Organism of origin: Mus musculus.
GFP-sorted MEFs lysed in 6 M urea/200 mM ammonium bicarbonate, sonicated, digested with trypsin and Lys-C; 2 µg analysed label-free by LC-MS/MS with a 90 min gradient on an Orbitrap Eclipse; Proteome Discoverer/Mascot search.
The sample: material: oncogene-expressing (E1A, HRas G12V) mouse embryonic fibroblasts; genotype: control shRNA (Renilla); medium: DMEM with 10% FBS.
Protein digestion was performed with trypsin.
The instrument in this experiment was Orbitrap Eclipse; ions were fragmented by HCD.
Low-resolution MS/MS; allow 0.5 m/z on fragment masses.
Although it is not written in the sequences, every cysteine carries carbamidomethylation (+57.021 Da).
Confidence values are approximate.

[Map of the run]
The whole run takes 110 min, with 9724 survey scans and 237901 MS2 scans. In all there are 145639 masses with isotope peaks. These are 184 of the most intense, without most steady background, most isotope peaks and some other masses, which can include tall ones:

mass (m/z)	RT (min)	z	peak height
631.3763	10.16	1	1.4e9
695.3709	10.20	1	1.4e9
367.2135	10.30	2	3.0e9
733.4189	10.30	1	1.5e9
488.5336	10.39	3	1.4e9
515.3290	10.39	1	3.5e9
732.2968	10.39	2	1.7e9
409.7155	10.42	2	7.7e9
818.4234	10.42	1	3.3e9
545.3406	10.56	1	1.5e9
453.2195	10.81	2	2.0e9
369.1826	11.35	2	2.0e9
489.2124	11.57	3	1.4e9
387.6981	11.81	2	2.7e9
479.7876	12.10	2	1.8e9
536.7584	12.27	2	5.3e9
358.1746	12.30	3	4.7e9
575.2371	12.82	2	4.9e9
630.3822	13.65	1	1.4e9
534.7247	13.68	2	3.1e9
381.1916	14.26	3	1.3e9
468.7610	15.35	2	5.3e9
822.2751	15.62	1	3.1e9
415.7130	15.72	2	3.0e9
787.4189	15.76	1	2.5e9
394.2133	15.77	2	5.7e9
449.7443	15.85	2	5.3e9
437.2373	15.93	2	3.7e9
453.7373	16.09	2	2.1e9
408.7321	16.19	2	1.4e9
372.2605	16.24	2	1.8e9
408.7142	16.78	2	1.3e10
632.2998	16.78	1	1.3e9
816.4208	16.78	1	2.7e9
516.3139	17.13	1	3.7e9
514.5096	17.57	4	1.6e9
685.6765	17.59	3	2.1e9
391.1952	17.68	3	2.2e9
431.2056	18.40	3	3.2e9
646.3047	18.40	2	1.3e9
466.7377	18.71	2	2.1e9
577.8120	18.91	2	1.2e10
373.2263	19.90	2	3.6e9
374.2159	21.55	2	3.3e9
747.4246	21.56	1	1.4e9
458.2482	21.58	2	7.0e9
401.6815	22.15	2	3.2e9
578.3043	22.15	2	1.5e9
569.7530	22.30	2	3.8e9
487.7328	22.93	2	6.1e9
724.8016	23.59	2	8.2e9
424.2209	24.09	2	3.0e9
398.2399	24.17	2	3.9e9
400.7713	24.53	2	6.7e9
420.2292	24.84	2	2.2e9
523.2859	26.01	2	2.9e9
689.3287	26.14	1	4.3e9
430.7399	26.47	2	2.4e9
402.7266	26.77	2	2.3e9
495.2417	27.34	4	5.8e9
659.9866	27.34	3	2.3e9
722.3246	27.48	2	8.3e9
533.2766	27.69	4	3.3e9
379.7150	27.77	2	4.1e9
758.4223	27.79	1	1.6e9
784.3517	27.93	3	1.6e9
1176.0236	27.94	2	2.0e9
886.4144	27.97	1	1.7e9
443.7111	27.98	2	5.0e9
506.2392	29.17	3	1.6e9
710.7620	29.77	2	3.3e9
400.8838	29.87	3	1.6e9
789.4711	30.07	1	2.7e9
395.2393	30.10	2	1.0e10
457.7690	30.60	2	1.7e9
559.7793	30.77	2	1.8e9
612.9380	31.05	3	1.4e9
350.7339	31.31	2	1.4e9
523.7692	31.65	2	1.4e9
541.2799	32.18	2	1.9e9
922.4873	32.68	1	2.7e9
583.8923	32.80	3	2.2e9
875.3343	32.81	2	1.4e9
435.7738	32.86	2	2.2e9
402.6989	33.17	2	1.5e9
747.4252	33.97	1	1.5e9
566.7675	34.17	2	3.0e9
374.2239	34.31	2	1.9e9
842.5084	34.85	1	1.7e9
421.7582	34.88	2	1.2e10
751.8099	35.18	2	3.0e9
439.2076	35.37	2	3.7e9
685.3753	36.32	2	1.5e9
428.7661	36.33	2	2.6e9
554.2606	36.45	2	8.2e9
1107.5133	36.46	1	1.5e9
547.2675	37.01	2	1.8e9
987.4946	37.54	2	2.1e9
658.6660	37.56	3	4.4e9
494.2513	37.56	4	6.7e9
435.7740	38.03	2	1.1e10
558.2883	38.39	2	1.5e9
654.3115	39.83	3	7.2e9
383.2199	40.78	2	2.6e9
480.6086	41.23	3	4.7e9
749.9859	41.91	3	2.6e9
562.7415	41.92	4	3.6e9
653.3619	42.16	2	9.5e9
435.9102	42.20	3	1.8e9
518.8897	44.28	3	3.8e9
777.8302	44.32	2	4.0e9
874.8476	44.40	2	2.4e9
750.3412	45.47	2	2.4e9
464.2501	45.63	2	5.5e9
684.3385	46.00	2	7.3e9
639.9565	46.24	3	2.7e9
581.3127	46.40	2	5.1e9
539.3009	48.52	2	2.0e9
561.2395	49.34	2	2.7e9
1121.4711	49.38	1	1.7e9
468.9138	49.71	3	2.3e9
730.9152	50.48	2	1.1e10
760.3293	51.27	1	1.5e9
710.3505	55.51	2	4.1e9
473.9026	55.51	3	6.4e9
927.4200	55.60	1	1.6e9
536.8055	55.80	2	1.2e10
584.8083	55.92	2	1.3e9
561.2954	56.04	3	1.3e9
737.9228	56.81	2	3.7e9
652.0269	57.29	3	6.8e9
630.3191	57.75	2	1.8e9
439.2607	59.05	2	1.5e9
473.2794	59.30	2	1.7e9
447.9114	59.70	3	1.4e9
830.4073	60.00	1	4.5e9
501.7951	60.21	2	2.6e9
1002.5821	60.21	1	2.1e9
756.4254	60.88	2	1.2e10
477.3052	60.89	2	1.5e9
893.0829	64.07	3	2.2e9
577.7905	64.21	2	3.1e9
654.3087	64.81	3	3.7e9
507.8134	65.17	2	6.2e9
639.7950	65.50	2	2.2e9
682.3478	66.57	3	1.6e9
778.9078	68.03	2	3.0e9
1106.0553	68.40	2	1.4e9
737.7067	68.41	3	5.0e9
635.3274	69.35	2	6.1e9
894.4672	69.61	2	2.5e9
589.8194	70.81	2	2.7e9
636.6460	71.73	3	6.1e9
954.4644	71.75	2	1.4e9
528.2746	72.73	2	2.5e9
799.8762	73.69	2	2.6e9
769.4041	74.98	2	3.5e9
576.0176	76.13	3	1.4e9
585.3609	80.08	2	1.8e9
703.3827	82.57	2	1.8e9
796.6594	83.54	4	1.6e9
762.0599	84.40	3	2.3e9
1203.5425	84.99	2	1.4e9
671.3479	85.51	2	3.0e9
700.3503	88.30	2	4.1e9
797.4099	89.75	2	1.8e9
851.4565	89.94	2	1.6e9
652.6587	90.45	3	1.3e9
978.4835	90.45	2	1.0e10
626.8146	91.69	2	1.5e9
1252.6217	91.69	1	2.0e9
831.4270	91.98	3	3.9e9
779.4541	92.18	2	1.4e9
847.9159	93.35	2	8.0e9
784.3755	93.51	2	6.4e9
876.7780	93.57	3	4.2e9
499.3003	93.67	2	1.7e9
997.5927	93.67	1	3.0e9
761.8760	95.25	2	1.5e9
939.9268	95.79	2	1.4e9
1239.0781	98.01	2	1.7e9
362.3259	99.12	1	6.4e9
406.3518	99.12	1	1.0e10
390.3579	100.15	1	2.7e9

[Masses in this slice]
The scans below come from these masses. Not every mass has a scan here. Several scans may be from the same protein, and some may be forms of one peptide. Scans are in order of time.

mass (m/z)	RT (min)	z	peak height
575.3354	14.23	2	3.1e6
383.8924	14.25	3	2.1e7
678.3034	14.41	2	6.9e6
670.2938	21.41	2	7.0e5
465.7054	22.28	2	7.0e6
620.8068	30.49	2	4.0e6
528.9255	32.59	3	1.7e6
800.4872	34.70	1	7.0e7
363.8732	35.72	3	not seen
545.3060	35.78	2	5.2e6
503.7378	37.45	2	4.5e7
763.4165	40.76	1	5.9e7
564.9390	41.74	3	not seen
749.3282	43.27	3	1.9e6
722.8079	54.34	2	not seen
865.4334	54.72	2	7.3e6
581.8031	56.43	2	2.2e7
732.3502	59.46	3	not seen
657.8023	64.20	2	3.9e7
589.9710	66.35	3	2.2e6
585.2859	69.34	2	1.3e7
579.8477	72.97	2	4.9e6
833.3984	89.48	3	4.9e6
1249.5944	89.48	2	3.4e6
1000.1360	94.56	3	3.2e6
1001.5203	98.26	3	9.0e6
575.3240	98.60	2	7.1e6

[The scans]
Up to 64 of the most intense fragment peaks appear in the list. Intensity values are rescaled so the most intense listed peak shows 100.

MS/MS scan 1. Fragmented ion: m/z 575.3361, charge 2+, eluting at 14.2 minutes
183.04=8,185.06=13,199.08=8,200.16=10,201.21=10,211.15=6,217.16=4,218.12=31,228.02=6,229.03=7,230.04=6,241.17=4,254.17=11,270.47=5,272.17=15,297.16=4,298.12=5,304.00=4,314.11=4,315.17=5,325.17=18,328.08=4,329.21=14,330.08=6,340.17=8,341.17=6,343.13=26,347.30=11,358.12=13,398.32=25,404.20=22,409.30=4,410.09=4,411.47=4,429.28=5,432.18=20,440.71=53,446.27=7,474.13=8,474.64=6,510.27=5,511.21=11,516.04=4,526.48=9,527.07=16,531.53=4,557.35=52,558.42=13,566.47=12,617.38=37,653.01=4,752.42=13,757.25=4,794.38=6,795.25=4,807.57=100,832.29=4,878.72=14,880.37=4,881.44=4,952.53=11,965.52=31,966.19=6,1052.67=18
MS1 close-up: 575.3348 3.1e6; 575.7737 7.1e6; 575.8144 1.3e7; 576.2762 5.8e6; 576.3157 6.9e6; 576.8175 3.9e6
What each peak is:
b2 185.06
b3-H2O 254.17
b3 272.17
a4 315.17
b4-H2O 325.17
b4 343.13
y4 398.32
y8++ 404.20
b6 511.21
y5 526.48
y11++ 527.07
p-H2O++ 566.47
b8 752.42
y8 807.57
y9 878.72
y10 965.52
y11 1052.67
First choice: PSSAPALKPGPK [near certain]
From: Microtubule-associated protein 4 (Map4, P27546)

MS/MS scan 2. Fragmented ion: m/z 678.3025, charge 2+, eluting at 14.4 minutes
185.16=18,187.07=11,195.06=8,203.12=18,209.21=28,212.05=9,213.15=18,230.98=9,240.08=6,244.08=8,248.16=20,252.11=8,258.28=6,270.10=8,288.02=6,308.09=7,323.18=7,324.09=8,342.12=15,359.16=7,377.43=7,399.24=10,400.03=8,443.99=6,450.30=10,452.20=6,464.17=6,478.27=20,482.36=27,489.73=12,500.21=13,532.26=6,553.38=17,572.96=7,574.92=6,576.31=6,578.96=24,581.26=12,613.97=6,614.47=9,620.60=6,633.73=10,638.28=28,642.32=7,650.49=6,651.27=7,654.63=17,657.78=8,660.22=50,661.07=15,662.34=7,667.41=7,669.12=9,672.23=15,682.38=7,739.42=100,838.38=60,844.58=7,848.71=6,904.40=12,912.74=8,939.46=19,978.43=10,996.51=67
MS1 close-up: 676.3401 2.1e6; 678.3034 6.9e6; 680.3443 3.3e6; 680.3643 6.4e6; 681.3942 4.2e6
What each peak is:
a2 203.12
b2-H2O 213.15
b2 230.98
y2 248.16
b3-H2O 342.12
y3-H2O 359.16
b4-H2O 399.24
y4 478.27
b5-H2O 500.21
y11++ 613.97
y5 638.28
y6 739.42
y7 838.38
y8 939.46
y9-H2O 978.43
y9 996.51
First choice: ETEGTVTCTETK [near certain]
From: Biorientation of chromosomes in cell division protein 1-like 1 (Bod1l, E9Q6J5)

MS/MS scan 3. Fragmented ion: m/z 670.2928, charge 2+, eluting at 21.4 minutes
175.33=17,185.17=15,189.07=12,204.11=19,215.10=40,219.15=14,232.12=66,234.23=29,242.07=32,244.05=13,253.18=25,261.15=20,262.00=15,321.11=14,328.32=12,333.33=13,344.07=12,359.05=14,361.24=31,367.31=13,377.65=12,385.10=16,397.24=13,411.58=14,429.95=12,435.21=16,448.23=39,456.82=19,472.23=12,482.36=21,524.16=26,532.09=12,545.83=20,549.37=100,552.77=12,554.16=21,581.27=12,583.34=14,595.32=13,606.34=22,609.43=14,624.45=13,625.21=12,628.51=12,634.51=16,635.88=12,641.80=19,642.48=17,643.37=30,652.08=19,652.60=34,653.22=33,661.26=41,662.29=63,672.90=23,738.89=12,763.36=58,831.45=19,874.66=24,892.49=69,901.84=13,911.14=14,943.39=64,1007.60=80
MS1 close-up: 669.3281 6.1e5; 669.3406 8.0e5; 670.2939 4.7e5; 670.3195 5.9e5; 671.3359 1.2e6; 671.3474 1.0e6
What each peak is:
a2 204.11
b2 232.12
y3 361.24
y4 or b4 448.23
y5 549.37
p-H2O++ 661.26
y6 662.29
y7 763.36
y8 892.49
y9 1007.60
First choice: ACTDETLTSGER [near certain]
From: Zinc finger, C3H1-type containing (Zfc3h1, B2RT41)

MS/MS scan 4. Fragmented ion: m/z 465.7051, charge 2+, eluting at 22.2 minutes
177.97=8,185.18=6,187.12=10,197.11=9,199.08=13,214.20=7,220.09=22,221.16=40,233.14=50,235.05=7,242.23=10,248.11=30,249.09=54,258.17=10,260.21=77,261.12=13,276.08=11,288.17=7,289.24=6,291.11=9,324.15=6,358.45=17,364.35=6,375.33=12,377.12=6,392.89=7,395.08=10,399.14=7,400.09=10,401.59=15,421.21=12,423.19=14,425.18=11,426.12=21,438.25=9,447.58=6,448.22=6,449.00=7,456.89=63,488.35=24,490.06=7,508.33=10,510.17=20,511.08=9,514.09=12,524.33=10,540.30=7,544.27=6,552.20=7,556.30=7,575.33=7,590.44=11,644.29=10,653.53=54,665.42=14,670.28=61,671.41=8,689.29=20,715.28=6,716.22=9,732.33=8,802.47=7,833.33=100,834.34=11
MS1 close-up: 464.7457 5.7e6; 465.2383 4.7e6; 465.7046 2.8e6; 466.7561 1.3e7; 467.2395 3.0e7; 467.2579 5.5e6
What each peak is:
a2 233.14
y2-H2O 258.17
b2 261.12
y2 276.08
b3 421.21
y3 423.19
p-H2O++ 456.89
y4 510.17
y5 670.28
y5 iso1 671.41
y6 833.33
y6 iso1 834.34
First choice: PYCSFEK [near certain]
From: E3 ubiquitin-protein ligase UBR4 (Ubr4, A2AN08)

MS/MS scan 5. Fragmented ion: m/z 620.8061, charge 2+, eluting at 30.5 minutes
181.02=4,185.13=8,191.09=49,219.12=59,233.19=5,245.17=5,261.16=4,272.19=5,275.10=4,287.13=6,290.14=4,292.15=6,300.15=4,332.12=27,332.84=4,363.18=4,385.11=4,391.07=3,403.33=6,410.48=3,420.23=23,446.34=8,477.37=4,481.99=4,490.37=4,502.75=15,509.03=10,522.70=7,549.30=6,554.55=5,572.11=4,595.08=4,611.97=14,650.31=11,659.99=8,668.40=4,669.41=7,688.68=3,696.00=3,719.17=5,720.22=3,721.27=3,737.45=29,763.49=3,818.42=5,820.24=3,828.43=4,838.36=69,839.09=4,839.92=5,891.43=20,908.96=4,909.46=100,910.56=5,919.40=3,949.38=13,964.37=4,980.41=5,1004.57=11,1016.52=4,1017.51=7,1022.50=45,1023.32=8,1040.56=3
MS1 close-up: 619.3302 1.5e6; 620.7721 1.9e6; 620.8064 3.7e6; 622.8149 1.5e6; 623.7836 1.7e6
What each peak is:
a2 191.09
b2 219.12
y2-NH3 245.17
b3 332.12
y3 363.18
b4 403.33
y4 420.23
y9-H2O++ 446.34
y10-H2O++ 502.75
y5 549.30
p-H2O++ 611.97
y6 650.31
y7 737.45
y8 838.36
y9-H2O 891.43
y9 909.46
y9 iso1 910.56
y10-H2O 1004.57
y10 1022.50
y10 iso1 1023.32
First choice: AFIATSTEGTDK [near certain]
From: Biorientation of chromosomes in cell division protein 1-like 1 (Bod1l, E9Q6J5)

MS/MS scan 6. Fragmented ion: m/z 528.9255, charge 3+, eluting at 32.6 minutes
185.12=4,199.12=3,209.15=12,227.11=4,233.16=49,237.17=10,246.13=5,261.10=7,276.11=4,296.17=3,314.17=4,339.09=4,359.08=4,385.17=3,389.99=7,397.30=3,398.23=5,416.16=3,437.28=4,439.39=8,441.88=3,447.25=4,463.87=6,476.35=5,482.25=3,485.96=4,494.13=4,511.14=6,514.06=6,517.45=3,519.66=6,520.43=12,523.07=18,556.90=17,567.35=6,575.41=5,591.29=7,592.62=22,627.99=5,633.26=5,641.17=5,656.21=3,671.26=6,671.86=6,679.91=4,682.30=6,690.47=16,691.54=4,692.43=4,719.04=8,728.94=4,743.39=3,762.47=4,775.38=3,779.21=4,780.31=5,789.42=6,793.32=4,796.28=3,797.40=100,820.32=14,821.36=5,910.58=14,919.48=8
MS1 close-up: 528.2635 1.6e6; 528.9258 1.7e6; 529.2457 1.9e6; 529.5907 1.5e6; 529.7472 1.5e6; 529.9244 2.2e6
What each peak is:
b5++ 237.17
y2 276.11
b9-H2O++ 439.39
y8++ 463.87
y4 476.35
p-H2O+++ 523.07
y10++ 556.90
y5 591.29
y11++ 592.62
y12++ 627.99
y6 690.47
y6 iso1 691.54
y14++ 728.94
y7 789.42
b8 796.28
First choice: QDSAAGEHVVDLSTR [near certain]
From: Biorientation of chromosomes in cell division protein 1-like 1 (Bod1l, E9Q6J5)

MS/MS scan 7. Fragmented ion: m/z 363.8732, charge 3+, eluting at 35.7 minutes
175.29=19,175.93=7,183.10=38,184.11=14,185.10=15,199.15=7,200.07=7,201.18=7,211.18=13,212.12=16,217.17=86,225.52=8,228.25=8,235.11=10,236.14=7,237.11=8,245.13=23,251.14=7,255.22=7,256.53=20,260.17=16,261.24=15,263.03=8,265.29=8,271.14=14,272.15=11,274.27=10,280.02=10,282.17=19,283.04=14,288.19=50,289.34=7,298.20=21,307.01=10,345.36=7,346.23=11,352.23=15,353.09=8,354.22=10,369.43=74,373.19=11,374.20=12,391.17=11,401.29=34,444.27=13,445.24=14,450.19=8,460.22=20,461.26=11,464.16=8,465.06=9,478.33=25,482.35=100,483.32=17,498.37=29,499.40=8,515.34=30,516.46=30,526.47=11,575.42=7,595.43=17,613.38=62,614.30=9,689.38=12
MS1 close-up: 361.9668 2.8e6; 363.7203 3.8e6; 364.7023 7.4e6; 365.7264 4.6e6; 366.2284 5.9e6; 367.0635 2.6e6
What each peak is:
y2-NH3 271.14
y2 288.19
b6++ 345.36
b3-H2O 373.19
b3-NH3 374.20
b3 391.17
y3 401.29
b4-H2O 460.22
b4 478.33
y4 515.34
b5 575.42
b6 689.38
First choice: KFDSPNILR [near certain]
From: Mixed lineage kinase domain-like protein (Mlkl, Q9D2Y4)

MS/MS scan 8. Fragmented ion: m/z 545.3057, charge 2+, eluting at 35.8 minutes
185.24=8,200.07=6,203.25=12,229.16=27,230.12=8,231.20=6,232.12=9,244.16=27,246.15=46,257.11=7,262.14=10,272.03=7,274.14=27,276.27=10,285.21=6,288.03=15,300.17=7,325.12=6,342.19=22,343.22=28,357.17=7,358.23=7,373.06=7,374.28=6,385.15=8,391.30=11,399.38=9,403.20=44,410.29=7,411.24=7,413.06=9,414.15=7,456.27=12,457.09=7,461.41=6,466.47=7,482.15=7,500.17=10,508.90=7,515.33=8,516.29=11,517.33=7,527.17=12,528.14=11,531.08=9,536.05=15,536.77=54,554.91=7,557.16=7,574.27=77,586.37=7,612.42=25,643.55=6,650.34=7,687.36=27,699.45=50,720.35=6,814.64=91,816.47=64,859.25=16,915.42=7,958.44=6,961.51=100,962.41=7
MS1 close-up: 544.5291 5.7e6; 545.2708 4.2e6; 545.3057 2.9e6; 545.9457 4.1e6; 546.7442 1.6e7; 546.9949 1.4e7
What each peak is:
b2 276.27
y2 or b5++ 288.03
b3 391.30
y4 515.33
p-H2O++ 536.77
b5-H2O 557.16
y5 612.42
y6 699.45
y7 814.64
b8 915.42
y8 961.51
y8 iso1 962.41
First choice: KFDSPNILR [near certain]
From: Mixed lineage kinase domain-like protein (Mlkl, Q9D2Y4)

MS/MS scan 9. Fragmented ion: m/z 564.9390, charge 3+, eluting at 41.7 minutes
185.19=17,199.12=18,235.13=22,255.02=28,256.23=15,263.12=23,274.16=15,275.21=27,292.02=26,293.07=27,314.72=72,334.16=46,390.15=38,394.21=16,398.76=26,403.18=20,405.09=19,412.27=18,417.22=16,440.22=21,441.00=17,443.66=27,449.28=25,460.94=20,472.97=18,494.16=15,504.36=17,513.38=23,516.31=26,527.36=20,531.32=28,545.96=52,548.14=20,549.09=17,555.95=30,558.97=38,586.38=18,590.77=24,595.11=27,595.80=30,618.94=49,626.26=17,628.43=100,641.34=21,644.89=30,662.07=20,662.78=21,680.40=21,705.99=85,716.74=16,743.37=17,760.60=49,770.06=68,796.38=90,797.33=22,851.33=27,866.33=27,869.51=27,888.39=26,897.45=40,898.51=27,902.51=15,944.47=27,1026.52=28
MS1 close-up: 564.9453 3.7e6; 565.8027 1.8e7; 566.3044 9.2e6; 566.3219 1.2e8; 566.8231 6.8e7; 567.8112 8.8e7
What each peak is:
b3 274.16
y5++ 314.72
y3 or b4 403.18
y4-H2O 513.38
y4 531.32
y14+++ 545.96
p-H2O+++ 558.97
y5 628.43
b6 641.34
y6 743.37
b8 851.33
First choice: GSEEHTPLVDPQMPR [likely]
From: Tubby-related protein 3 (Tulp3, O88413), if the peptide is right

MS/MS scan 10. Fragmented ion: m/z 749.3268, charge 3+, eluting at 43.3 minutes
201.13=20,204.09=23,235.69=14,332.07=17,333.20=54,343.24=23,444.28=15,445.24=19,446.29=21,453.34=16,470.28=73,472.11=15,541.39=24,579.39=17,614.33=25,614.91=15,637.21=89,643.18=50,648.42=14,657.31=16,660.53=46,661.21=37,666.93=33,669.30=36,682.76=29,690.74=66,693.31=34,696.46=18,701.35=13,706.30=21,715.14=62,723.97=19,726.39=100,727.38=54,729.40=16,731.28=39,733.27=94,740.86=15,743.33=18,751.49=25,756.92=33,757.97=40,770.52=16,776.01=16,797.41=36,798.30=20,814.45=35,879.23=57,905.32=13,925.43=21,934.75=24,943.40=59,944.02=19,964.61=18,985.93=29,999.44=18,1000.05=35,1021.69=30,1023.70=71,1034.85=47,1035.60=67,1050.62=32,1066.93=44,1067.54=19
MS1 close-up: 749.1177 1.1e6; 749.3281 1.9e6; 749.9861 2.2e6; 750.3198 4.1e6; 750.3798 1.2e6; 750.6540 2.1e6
What each peak is:
b2 201.13
y2 333.20
b3-H2O 343.24
y7++ 453.34
b4-H2O 472.11
y5 648.42
y16+++ 682.76
y11++ 693.31
p-H2O+++ 743.33
y12++ 757.97
y13++ 814.45
y14++ 879.23
y7 905.32
y15++ 943.40
y16++ 1023.70
b17++ 1050.62
y17++ 1066.93
First choice: LSCEELESQHQQEAEDWK [near certain]
From: GRIP and coiled-coil domain-containing protein 1 (Gcc1, Q9D4H2)

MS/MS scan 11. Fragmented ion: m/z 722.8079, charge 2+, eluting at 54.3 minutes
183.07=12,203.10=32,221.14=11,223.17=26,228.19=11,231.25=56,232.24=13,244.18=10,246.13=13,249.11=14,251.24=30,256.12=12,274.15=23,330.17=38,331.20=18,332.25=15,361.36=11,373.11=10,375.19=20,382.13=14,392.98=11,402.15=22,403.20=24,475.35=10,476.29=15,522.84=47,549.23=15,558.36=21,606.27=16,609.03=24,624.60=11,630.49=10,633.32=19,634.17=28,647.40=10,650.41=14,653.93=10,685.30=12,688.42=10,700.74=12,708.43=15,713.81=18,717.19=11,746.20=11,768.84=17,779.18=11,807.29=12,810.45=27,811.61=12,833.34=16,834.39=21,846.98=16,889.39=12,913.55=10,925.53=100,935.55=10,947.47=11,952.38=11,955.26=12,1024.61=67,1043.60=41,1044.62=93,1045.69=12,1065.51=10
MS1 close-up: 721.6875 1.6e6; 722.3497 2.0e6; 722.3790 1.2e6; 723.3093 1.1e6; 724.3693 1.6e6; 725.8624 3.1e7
What each peak is:
y2-H2O 228.19
a3 or y2 246.13
b3-H2O 256.12
b3 274.15
y3 361.36
b4-H2O 403.20
y4-NH3 475.35
y5 549.23
y6 650.41
p-H2O++ 713.81
y7 810.45
y7 iso1 811.61
y8 925.53
b9-H2O 935.55
y9 1024.61
First choice: GDTFVDCTGMDVK [near certain]
From: SHC SH2 domain-binding protein 1 (Shcbp1, Q9Z179)

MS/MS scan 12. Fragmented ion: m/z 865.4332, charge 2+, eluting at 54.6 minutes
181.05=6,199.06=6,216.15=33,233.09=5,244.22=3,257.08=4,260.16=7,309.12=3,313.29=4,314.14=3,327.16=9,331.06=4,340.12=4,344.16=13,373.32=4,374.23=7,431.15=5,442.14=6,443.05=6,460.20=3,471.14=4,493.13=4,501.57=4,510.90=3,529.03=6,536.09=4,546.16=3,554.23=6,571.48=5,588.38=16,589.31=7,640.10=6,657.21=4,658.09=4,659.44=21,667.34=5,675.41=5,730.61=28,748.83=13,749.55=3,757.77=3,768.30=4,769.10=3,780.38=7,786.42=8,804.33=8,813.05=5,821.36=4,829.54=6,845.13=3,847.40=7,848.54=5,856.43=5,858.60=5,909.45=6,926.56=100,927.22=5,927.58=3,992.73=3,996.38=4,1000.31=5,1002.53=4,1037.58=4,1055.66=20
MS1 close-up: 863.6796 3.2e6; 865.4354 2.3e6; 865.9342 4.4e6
What each peak is:
b2-NH3 199.06
b2 216.15
y2 260.16
b3-NH3 327.16
b3 344.16
y3 373.32
b4 431.15
b5 546.16
y5 588.38
y5 iso1 589.31
b6-H2O 657.21
y6 659.44
b6 675.41
y7 730.61
y14-H2O++ 748.83
b7-H2O 786.42
b7 804.33
y8 829.54
y9 926.56
y10-H2O 1037.58
y10 1055.66
First choice: SQQSDEEPVAASQLLK [near certain]
From: E3 ubiquitin-protein ligase UBR4 (Ubr4, A2AN08)

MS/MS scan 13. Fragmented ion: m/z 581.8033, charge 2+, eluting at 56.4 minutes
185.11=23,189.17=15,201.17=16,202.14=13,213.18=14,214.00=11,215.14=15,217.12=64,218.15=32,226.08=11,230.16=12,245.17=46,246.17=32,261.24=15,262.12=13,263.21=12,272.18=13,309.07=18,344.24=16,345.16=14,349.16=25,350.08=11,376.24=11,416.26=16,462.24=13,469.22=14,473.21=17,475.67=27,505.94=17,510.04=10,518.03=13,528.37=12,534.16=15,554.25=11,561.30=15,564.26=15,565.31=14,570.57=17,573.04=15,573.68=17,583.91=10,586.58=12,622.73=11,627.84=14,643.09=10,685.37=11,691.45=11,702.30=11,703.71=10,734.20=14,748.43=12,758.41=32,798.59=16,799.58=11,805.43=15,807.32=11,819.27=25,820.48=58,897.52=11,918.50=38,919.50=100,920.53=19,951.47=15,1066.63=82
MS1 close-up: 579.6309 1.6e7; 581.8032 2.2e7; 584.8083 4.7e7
What each peak is:
a2 217.12
b2 245.17
y2 262.12
b3 344.24
y3 349.16
y4 462.24
b4 473.21
y5 561.30
p-H2O++ 573.04
y7 819.27
y8 918.50
First choice: PFVEEVISDK [near certain]
From: Glomulin (Glmn, Q8BZM1)

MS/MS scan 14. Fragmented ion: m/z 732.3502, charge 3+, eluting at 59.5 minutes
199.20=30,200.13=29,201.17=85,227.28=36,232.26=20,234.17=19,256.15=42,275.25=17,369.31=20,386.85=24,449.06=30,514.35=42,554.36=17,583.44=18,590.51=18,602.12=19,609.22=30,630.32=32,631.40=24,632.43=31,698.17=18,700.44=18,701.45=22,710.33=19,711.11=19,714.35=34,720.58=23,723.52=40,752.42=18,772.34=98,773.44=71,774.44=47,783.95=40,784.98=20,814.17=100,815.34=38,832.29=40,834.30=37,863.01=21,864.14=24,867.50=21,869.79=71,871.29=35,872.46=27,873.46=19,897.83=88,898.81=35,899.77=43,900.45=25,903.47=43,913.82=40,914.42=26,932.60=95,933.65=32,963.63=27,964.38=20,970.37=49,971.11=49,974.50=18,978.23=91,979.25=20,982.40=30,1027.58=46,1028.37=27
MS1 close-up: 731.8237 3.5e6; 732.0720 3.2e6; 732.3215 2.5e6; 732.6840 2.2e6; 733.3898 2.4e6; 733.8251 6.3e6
What each peak is:
b3 256.15
y2 275.25
b4 369.31
y10++ or y5 590.51
y14++ 814.17
y7 834.30
b9-NH3 900.45
b17++ 903.47
y16++ 913.82
y8 963.63
y17++ 970.37
First choice: AALLAQYADVTDEEDEADKK [very likely]
From: Coiled-coil domain-containing protein 43 (Ccdc43, Q9CR29)

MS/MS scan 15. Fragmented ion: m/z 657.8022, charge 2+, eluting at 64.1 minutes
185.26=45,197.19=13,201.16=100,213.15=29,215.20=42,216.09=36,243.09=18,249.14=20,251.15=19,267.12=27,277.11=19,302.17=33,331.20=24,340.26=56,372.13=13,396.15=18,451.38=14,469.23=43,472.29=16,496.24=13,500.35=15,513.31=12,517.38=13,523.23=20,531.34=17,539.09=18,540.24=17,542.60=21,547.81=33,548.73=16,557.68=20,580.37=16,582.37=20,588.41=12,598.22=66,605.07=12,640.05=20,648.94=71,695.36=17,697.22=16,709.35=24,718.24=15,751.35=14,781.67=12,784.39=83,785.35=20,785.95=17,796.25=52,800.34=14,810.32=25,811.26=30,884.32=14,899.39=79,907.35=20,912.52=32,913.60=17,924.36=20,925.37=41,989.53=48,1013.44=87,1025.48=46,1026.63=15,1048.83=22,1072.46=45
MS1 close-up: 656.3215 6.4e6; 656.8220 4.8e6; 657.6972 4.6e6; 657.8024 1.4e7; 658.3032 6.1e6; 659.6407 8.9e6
What each peak is:
b2 201.16
b3 302.17
y3 340.26
y4 469.23
b5-H2O 513.31
b5 531.34
y5 598.22
p-H2O++ 648.94
y6 784.39
y6 iso1 785.35
y7 899.39
y8 1013.44
First choice: SLTNDWEEHLA [near certain]
From: Heat shock protein HSP 90-alpha (Hsp90aa1, P07901)

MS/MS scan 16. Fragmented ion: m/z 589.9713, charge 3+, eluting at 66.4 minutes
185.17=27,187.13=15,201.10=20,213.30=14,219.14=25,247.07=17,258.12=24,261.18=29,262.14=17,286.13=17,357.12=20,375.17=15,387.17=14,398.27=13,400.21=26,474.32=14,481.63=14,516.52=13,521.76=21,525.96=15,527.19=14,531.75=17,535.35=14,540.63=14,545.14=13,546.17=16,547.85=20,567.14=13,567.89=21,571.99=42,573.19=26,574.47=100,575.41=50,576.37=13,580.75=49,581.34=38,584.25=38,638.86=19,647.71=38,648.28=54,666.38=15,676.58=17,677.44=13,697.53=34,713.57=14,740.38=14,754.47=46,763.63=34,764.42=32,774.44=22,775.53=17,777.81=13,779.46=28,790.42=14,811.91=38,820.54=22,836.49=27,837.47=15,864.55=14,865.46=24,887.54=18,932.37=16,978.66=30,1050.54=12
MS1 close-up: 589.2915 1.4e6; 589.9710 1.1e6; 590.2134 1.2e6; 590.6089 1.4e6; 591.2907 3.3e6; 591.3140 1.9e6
What each peak is:
y2 261.18
b3-H2O 357.12
b3 375.17
y3 398.27
b4 474.32
y9++ 525.96
y4 535.35
y10++ 574.47
p-H2O+++ 584.25
y11++ 647.71
y5 666.38
y12++ 697.53
b13++ 754.47
y6 779.46
y13++ 790.42
y7 836.49
y7 iso1 837.47
y9 1050.54
First choice: STWVFPTLGIMHHNK [near certain]
From: Elongation factor 1-gamma (Eef1g, Q9D8N0)

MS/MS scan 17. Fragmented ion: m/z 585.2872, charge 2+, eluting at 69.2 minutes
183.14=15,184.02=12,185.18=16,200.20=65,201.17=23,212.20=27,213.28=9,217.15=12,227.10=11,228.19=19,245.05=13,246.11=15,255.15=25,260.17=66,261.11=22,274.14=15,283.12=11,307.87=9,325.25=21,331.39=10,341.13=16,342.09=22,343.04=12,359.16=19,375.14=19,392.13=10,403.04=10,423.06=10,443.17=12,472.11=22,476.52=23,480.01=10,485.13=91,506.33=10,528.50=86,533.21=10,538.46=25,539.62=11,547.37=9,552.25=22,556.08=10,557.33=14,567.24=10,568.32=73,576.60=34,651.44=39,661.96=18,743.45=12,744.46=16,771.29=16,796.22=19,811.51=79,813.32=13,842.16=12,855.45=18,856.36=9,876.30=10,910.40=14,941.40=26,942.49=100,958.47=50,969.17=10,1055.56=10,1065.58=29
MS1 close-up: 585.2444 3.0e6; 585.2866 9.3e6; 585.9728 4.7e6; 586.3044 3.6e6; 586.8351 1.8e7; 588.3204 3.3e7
What each peak is:
b2 212.20
y2 260.17
b3-H2O 341.13
b3-NH3 342.09
b3 359.16
y3 375.14
y7++ 480.01
y8++ 528.50
y4 538.46
y4 iso1 539.62
p-H2O++ 576.60
y5 651.44
y6 811.51
b7 910.40
y7 958.47
y8 1055.56
First choice: NPFCLYDIK [near certain]
From: Mixed lineage kinase domain-like protein (Mlkl, Q9D2Y4)

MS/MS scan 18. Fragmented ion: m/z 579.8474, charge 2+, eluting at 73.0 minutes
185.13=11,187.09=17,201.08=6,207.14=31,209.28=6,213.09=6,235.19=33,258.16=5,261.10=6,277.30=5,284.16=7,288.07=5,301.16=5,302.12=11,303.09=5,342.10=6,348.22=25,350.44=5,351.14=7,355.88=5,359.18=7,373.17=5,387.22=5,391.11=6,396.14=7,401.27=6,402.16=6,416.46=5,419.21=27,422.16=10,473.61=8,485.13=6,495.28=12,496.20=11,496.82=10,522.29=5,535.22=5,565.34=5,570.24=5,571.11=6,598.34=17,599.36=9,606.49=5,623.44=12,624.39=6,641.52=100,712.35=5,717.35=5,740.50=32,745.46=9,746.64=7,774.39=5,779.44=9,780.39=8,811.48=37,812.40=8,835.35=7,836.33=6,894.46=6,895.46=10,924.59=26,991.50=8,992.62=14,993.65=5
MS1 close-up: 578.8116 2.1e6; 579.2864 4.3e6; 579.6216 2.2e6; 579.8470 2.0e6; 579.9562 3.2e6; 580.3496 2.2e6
What each peak is:
a2 207.14
b2 235.19
b3 348.22
y3 359.18
b4-H2O 401.27
b4 419.21
y6-H2O 623.44
y6 641.52
y7 740.50
y8 811.48
y8 iso1 812.40
b9-H2O 895.46
y9 924.59
First choice: SFLAVPQGLVK [near certain]
From: Glomulin (Glmn, Q8BZM1)

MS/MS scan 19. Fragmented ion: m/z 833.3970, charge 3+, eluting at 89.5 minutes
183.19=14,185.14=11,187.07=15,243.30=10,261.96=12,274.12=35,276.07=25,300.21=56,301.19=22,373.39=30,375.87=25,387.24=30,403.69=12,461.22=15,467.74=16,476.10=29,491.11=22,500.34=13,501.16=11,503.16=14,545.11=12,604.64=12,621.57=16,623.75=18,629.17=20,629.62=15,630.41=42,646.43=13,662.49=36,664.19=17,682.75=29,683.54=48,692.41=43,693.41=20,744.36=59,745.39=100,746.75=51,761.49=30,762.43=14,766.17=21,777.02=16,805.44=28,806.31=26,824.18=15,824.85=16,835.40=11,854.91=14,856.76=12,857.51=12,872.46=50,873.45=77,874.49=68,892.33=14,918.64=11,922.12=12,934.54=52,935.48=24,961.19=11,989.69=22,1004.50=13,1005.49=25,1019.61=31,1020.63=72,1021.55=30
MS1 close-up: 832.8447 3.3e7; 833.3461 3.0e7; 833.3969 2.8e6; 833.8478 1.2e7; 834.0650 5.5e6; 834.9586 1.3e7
What each peak is:
y2 or b4++ 276.07
b8++ 467.74
y6 662.49
b6 692.41
b6 iso1 693.41
y7 761.49
y7 iso1 762.43
b7 805.44
y8 874.49
b8 934.54
b8 iso1 935.48
y9 989.69
b9 1005.49
First choice: RDFMAALEAEPYDDIVGETVEK [near certain]
From: Microtubule-associated protein 4 (Map4, P27546)

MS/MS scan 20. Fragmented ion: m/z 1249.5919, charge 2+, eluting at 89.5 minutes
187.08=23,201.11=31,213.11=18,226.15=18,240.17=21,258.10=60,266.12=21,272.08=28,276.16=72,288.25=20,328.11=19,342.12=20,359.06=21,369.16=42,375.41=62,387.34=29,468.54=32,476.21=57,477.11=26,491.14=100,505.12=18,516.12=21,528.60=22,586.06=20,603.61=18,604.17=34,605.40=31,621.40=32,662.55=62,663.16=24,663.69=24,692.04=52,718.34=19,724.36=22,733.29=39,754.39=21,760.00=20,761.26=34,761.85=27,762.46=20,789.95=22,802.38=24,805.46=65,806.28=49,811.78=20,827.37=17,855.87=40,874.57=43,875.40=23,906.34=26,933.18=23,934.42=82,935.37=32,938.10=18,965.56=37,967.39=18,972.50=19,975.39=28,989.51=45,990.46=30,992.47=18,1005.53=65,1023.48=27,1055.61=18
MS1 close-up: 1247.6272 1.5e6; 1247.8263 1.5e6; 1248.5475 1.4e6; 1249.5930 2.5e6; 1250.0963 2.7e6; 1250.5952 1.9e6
The same neutral mass as scan 19, in a different charge state and at about the same time. Shared peaks include that scan's b7, b8, b9, y6, y7, y8 and y9.
What each peak is:
b2 272.08
y2 276.16
y3 375.41
y4 476.21
b5 621.40
y6 662.55
y7 761.26
b7 805.46
y8 874.57
y8 iso1 875.40
b8 934.42
b8 iso1 935.37
y9-NH3 972.50
y9 989.51
y9 iso1 990.46
b9 1005.53
First choice: RDFMAALEAEPYDDIVGETVEK [near certain]
From: Microtubule-associated protein 4 (Map4, P27546)

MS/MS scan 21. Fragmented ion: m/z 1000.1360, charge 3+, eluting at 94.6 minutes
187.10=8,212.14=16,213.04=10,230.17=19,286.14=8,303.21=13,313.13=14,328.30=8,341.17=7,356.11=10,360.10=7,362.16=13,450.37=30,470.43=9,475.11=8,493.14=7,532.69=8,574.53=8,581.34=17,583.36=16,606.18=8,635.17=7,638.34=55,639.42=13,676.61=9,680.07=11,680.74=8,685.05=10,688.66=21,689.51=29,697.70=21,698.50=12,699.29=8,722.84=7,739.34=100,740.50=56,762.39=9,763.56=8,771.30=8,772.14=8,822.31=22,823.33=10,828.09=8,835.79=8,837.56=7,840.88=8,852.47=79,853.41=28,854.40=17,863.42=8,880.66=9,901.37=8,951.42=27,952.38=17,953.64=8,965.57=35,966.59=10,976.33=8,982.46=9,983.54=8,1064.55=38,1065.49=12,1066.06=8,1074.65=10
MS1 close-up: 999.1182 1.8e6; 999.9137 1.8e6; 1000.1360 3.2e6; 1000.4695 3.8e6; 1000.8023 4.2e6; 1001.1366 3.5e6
What each peak is:
y2-NH3 286.14
y2 303.21
y3 450.37
b8++ 532.69
y4 581.34
b9++ 583.36
y5 638.34
y5 iso1 639.42
y6 739.34
y6 iso1 740.50
b12-H2O++ 762.39
b12++ 771.30
b6 822.31
b6 iso1 823.33
b13-H2O++ 828.09
y7 852.47
b14++ 880.66
b7 951.42
b7 iso1 952.38
y8 965.57
y8 iso1 966.59
b8 1064.55
b8 iso1 1065.49
First choice: EYRFPEELTQTFMSCNLITGMFQR [near certain]
From: Elongation factor 1-gamma (Eef1g, Q9D8N0)

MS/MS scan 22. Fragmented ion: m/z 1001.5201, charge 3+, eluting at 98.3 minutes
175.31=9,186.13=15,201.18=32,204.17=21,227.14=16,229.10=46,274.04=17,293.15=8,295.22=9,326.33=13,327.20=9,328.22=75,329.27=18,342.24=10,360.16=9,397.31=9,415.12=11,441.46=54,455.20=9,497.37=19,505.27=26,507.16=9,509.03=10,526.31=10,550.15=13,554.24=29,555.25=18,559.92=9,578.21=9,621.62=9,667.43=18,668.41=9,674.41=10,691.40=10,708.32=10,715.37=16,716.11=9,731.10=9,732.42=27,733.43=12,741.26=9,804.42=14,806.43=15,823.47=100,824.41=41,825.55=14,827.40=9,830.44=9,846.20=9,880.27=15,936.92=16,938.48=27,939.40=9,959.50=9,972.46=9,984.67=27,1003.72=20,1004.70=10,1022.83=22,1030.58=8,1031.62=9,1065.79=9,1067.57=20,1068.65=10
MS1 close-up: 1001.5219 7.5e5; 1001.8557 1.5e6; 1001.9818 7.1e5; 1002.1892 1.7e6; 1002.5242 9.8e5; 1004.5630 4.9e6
What each peak is:
y1 175.31
a2 201.18
b2 229.10
b3 328.22
y3-H2O 342.24
y3 360.16
b4 441.46
y4 497.37
b5 554.24
b6 667.43
b6 iso1 668.41
y7-NH3 806.43
y7 823.47
y7 iso1 824.41
b7 830.44
y16++ 880.27
y8 938.48
y8 iso1 939.40
b8 959.50
y19++ 1022.83
y9 1067.57
y9 iso1 1068.65
First choice: DLVILLYETALLSSGFSLEDPQTHANR [near certain]
From: Heat shock protein HSP 90-alpha (Hsp90aa1, P07901)

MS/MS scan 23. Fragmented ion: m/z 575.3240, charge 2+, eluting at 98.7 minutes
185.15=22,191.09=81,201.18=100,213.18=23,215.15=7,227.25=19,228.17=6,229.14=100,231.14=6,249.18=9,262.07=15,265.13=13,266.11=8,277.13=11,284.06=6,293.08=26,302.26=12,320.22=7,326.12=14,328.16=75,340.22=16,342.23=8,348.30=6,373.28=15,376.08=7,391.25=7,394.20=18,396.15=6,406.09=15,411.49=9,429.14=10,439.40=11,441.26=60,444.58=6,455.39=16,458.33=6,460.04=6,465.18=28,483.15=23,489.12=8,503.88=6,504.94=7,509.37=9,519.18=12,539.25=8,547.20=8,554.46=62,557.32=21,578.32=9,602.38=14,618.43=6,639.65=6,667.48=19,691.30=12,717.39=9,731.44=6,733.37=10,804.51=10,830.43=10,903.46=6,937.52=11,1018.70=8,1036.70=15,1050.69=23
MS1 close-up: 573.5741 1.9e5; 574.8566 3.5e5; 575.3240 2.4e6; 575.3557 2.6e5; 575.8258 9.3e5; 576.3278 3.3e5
Compared with scan 22, the neutral mass is about 1852.91 Da lighter. Recurring here: that scan's b2, b3, b4, b5, b6 and b7.
What each peak is:
y2 191.09
a2 201.18
b2 229.14
y3 320.22
b3 328.16
b4 441.26
y4-H2O 465.18
y4 483.15
b5 554.46
b6 667.48
b7 830.43
y8-H2O 903.46
First choice: DLVILLYETA [near certain]
From: Heat shock protein HSP 90-alpha (Hsp90aa1, P07901)

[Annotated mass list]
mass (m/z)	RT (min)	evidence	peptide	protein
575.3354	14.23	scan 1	PSSAPALKPGPK	Map4
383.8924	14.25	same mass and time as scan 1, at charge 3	PSSAPALKPGPK	Map4
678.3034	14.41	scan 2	ETEGTVTCTETK	Bod1l
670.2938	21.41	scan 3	ACTDETLTSGER	Zfc3h1
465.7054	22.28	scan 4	PYCSFEK	Ubr4
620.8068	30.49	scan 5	AFIATSTEGTDK	Bod1l
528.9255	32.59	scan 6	QDSAAGEHVVDLSTR	Bod1l
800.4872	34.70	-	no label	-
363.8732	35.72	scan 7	KFDSPNILR	Mlkl
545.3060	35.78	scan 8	KFDSPNILR	Mlkl
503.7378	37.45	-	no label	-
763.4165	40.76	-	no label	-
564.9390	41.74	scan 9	GSEEHTPLVDPQMPR (uncertain)	Tulp3, if the peptide is right
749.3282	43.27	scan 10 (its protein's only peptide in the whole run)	LSCEELESQHQQEAEDWK	Gcc1 (rests on one peptide)
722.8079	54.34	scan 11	GDTFVDCTGMDVK	Shcbp1
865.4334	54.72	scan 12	SQQSDEEPVAASQLLK	Ubr4
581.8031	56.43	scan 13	PFVEEVISDK	Glmn
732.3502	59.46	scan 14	AALLAQYADVTDEEDEADKK	Ccdc43
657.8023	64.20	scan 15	SLTNDWEEHLA	Hsp90aa1
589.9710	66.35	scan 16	STWVFPTLGIMHHNK	Eef1g
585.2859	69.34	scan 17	NPFCLYDIK	Mlkl
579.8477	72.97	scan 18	SFLAVPQGLVK	Glmn
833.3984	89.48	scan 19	RDFMAALEAEPYDDIVGETVEK	Map4
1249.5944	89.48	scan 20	RDFMAALEAEPYDDIVGETVEK	Map4
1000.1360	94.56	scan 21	EYRFPEELTQTFMSCNLITGMFQR	Eef1g
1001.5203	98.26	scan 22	DLVILLYETALLSSGFSLEDPQTHANR	Hsp90aa1
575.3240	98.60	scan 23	DLVILLYETA	Hsp90aa1

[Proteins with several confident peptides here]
- Scans 1, 19 and 20: 2 peptides of Microtubule-associated protein 4 (Map4, P27546). These scans cover residues 23-44 and 764-775 of its 1125 residues.
- Scans 2, 5 and 6: 3 peptides of Biorientation of chromosomes in cell division protein 1-like 1 (Bod1l, E9Q6J5). These scans cover residues 1421-1435, 1494-1505 and 1697-1708 of its 3032 residues.
- Scans 4 and 12: 2 peptides of E3 ubiquitin-protein ligase UBR4 (Ubr4, A2AN08). These scans cover residues 3108-3123 and 4637-4643 of its 5180 residues.
- Scans 7, 8 and 17: 2 peptides of Mixed lineage kinase domain-like protein (Mlkl, Q9D2Y4). These scans cover residues 245-253 and 371-379 of its 472 residues.
- Scans 13 and 18: 2 peptides of Glomulin (Glmn, Q8BZM1). These scans cover residues 186-195 and 359-369 of its 596 residues.
- Scans 15, 22 and 23: 3 peptides of Heat shock protein HSP 90-alpha (Hsp90aa1, P07901). These scans cover residues 316-326 and 662-688 of its 733 residues.
- Scans 16 and 21: 2 peptides of Elongation factor 1-gamma (Eef1g, Q9D8N0). These scans cover residues 111-125 and 325-348 of its 437 residues.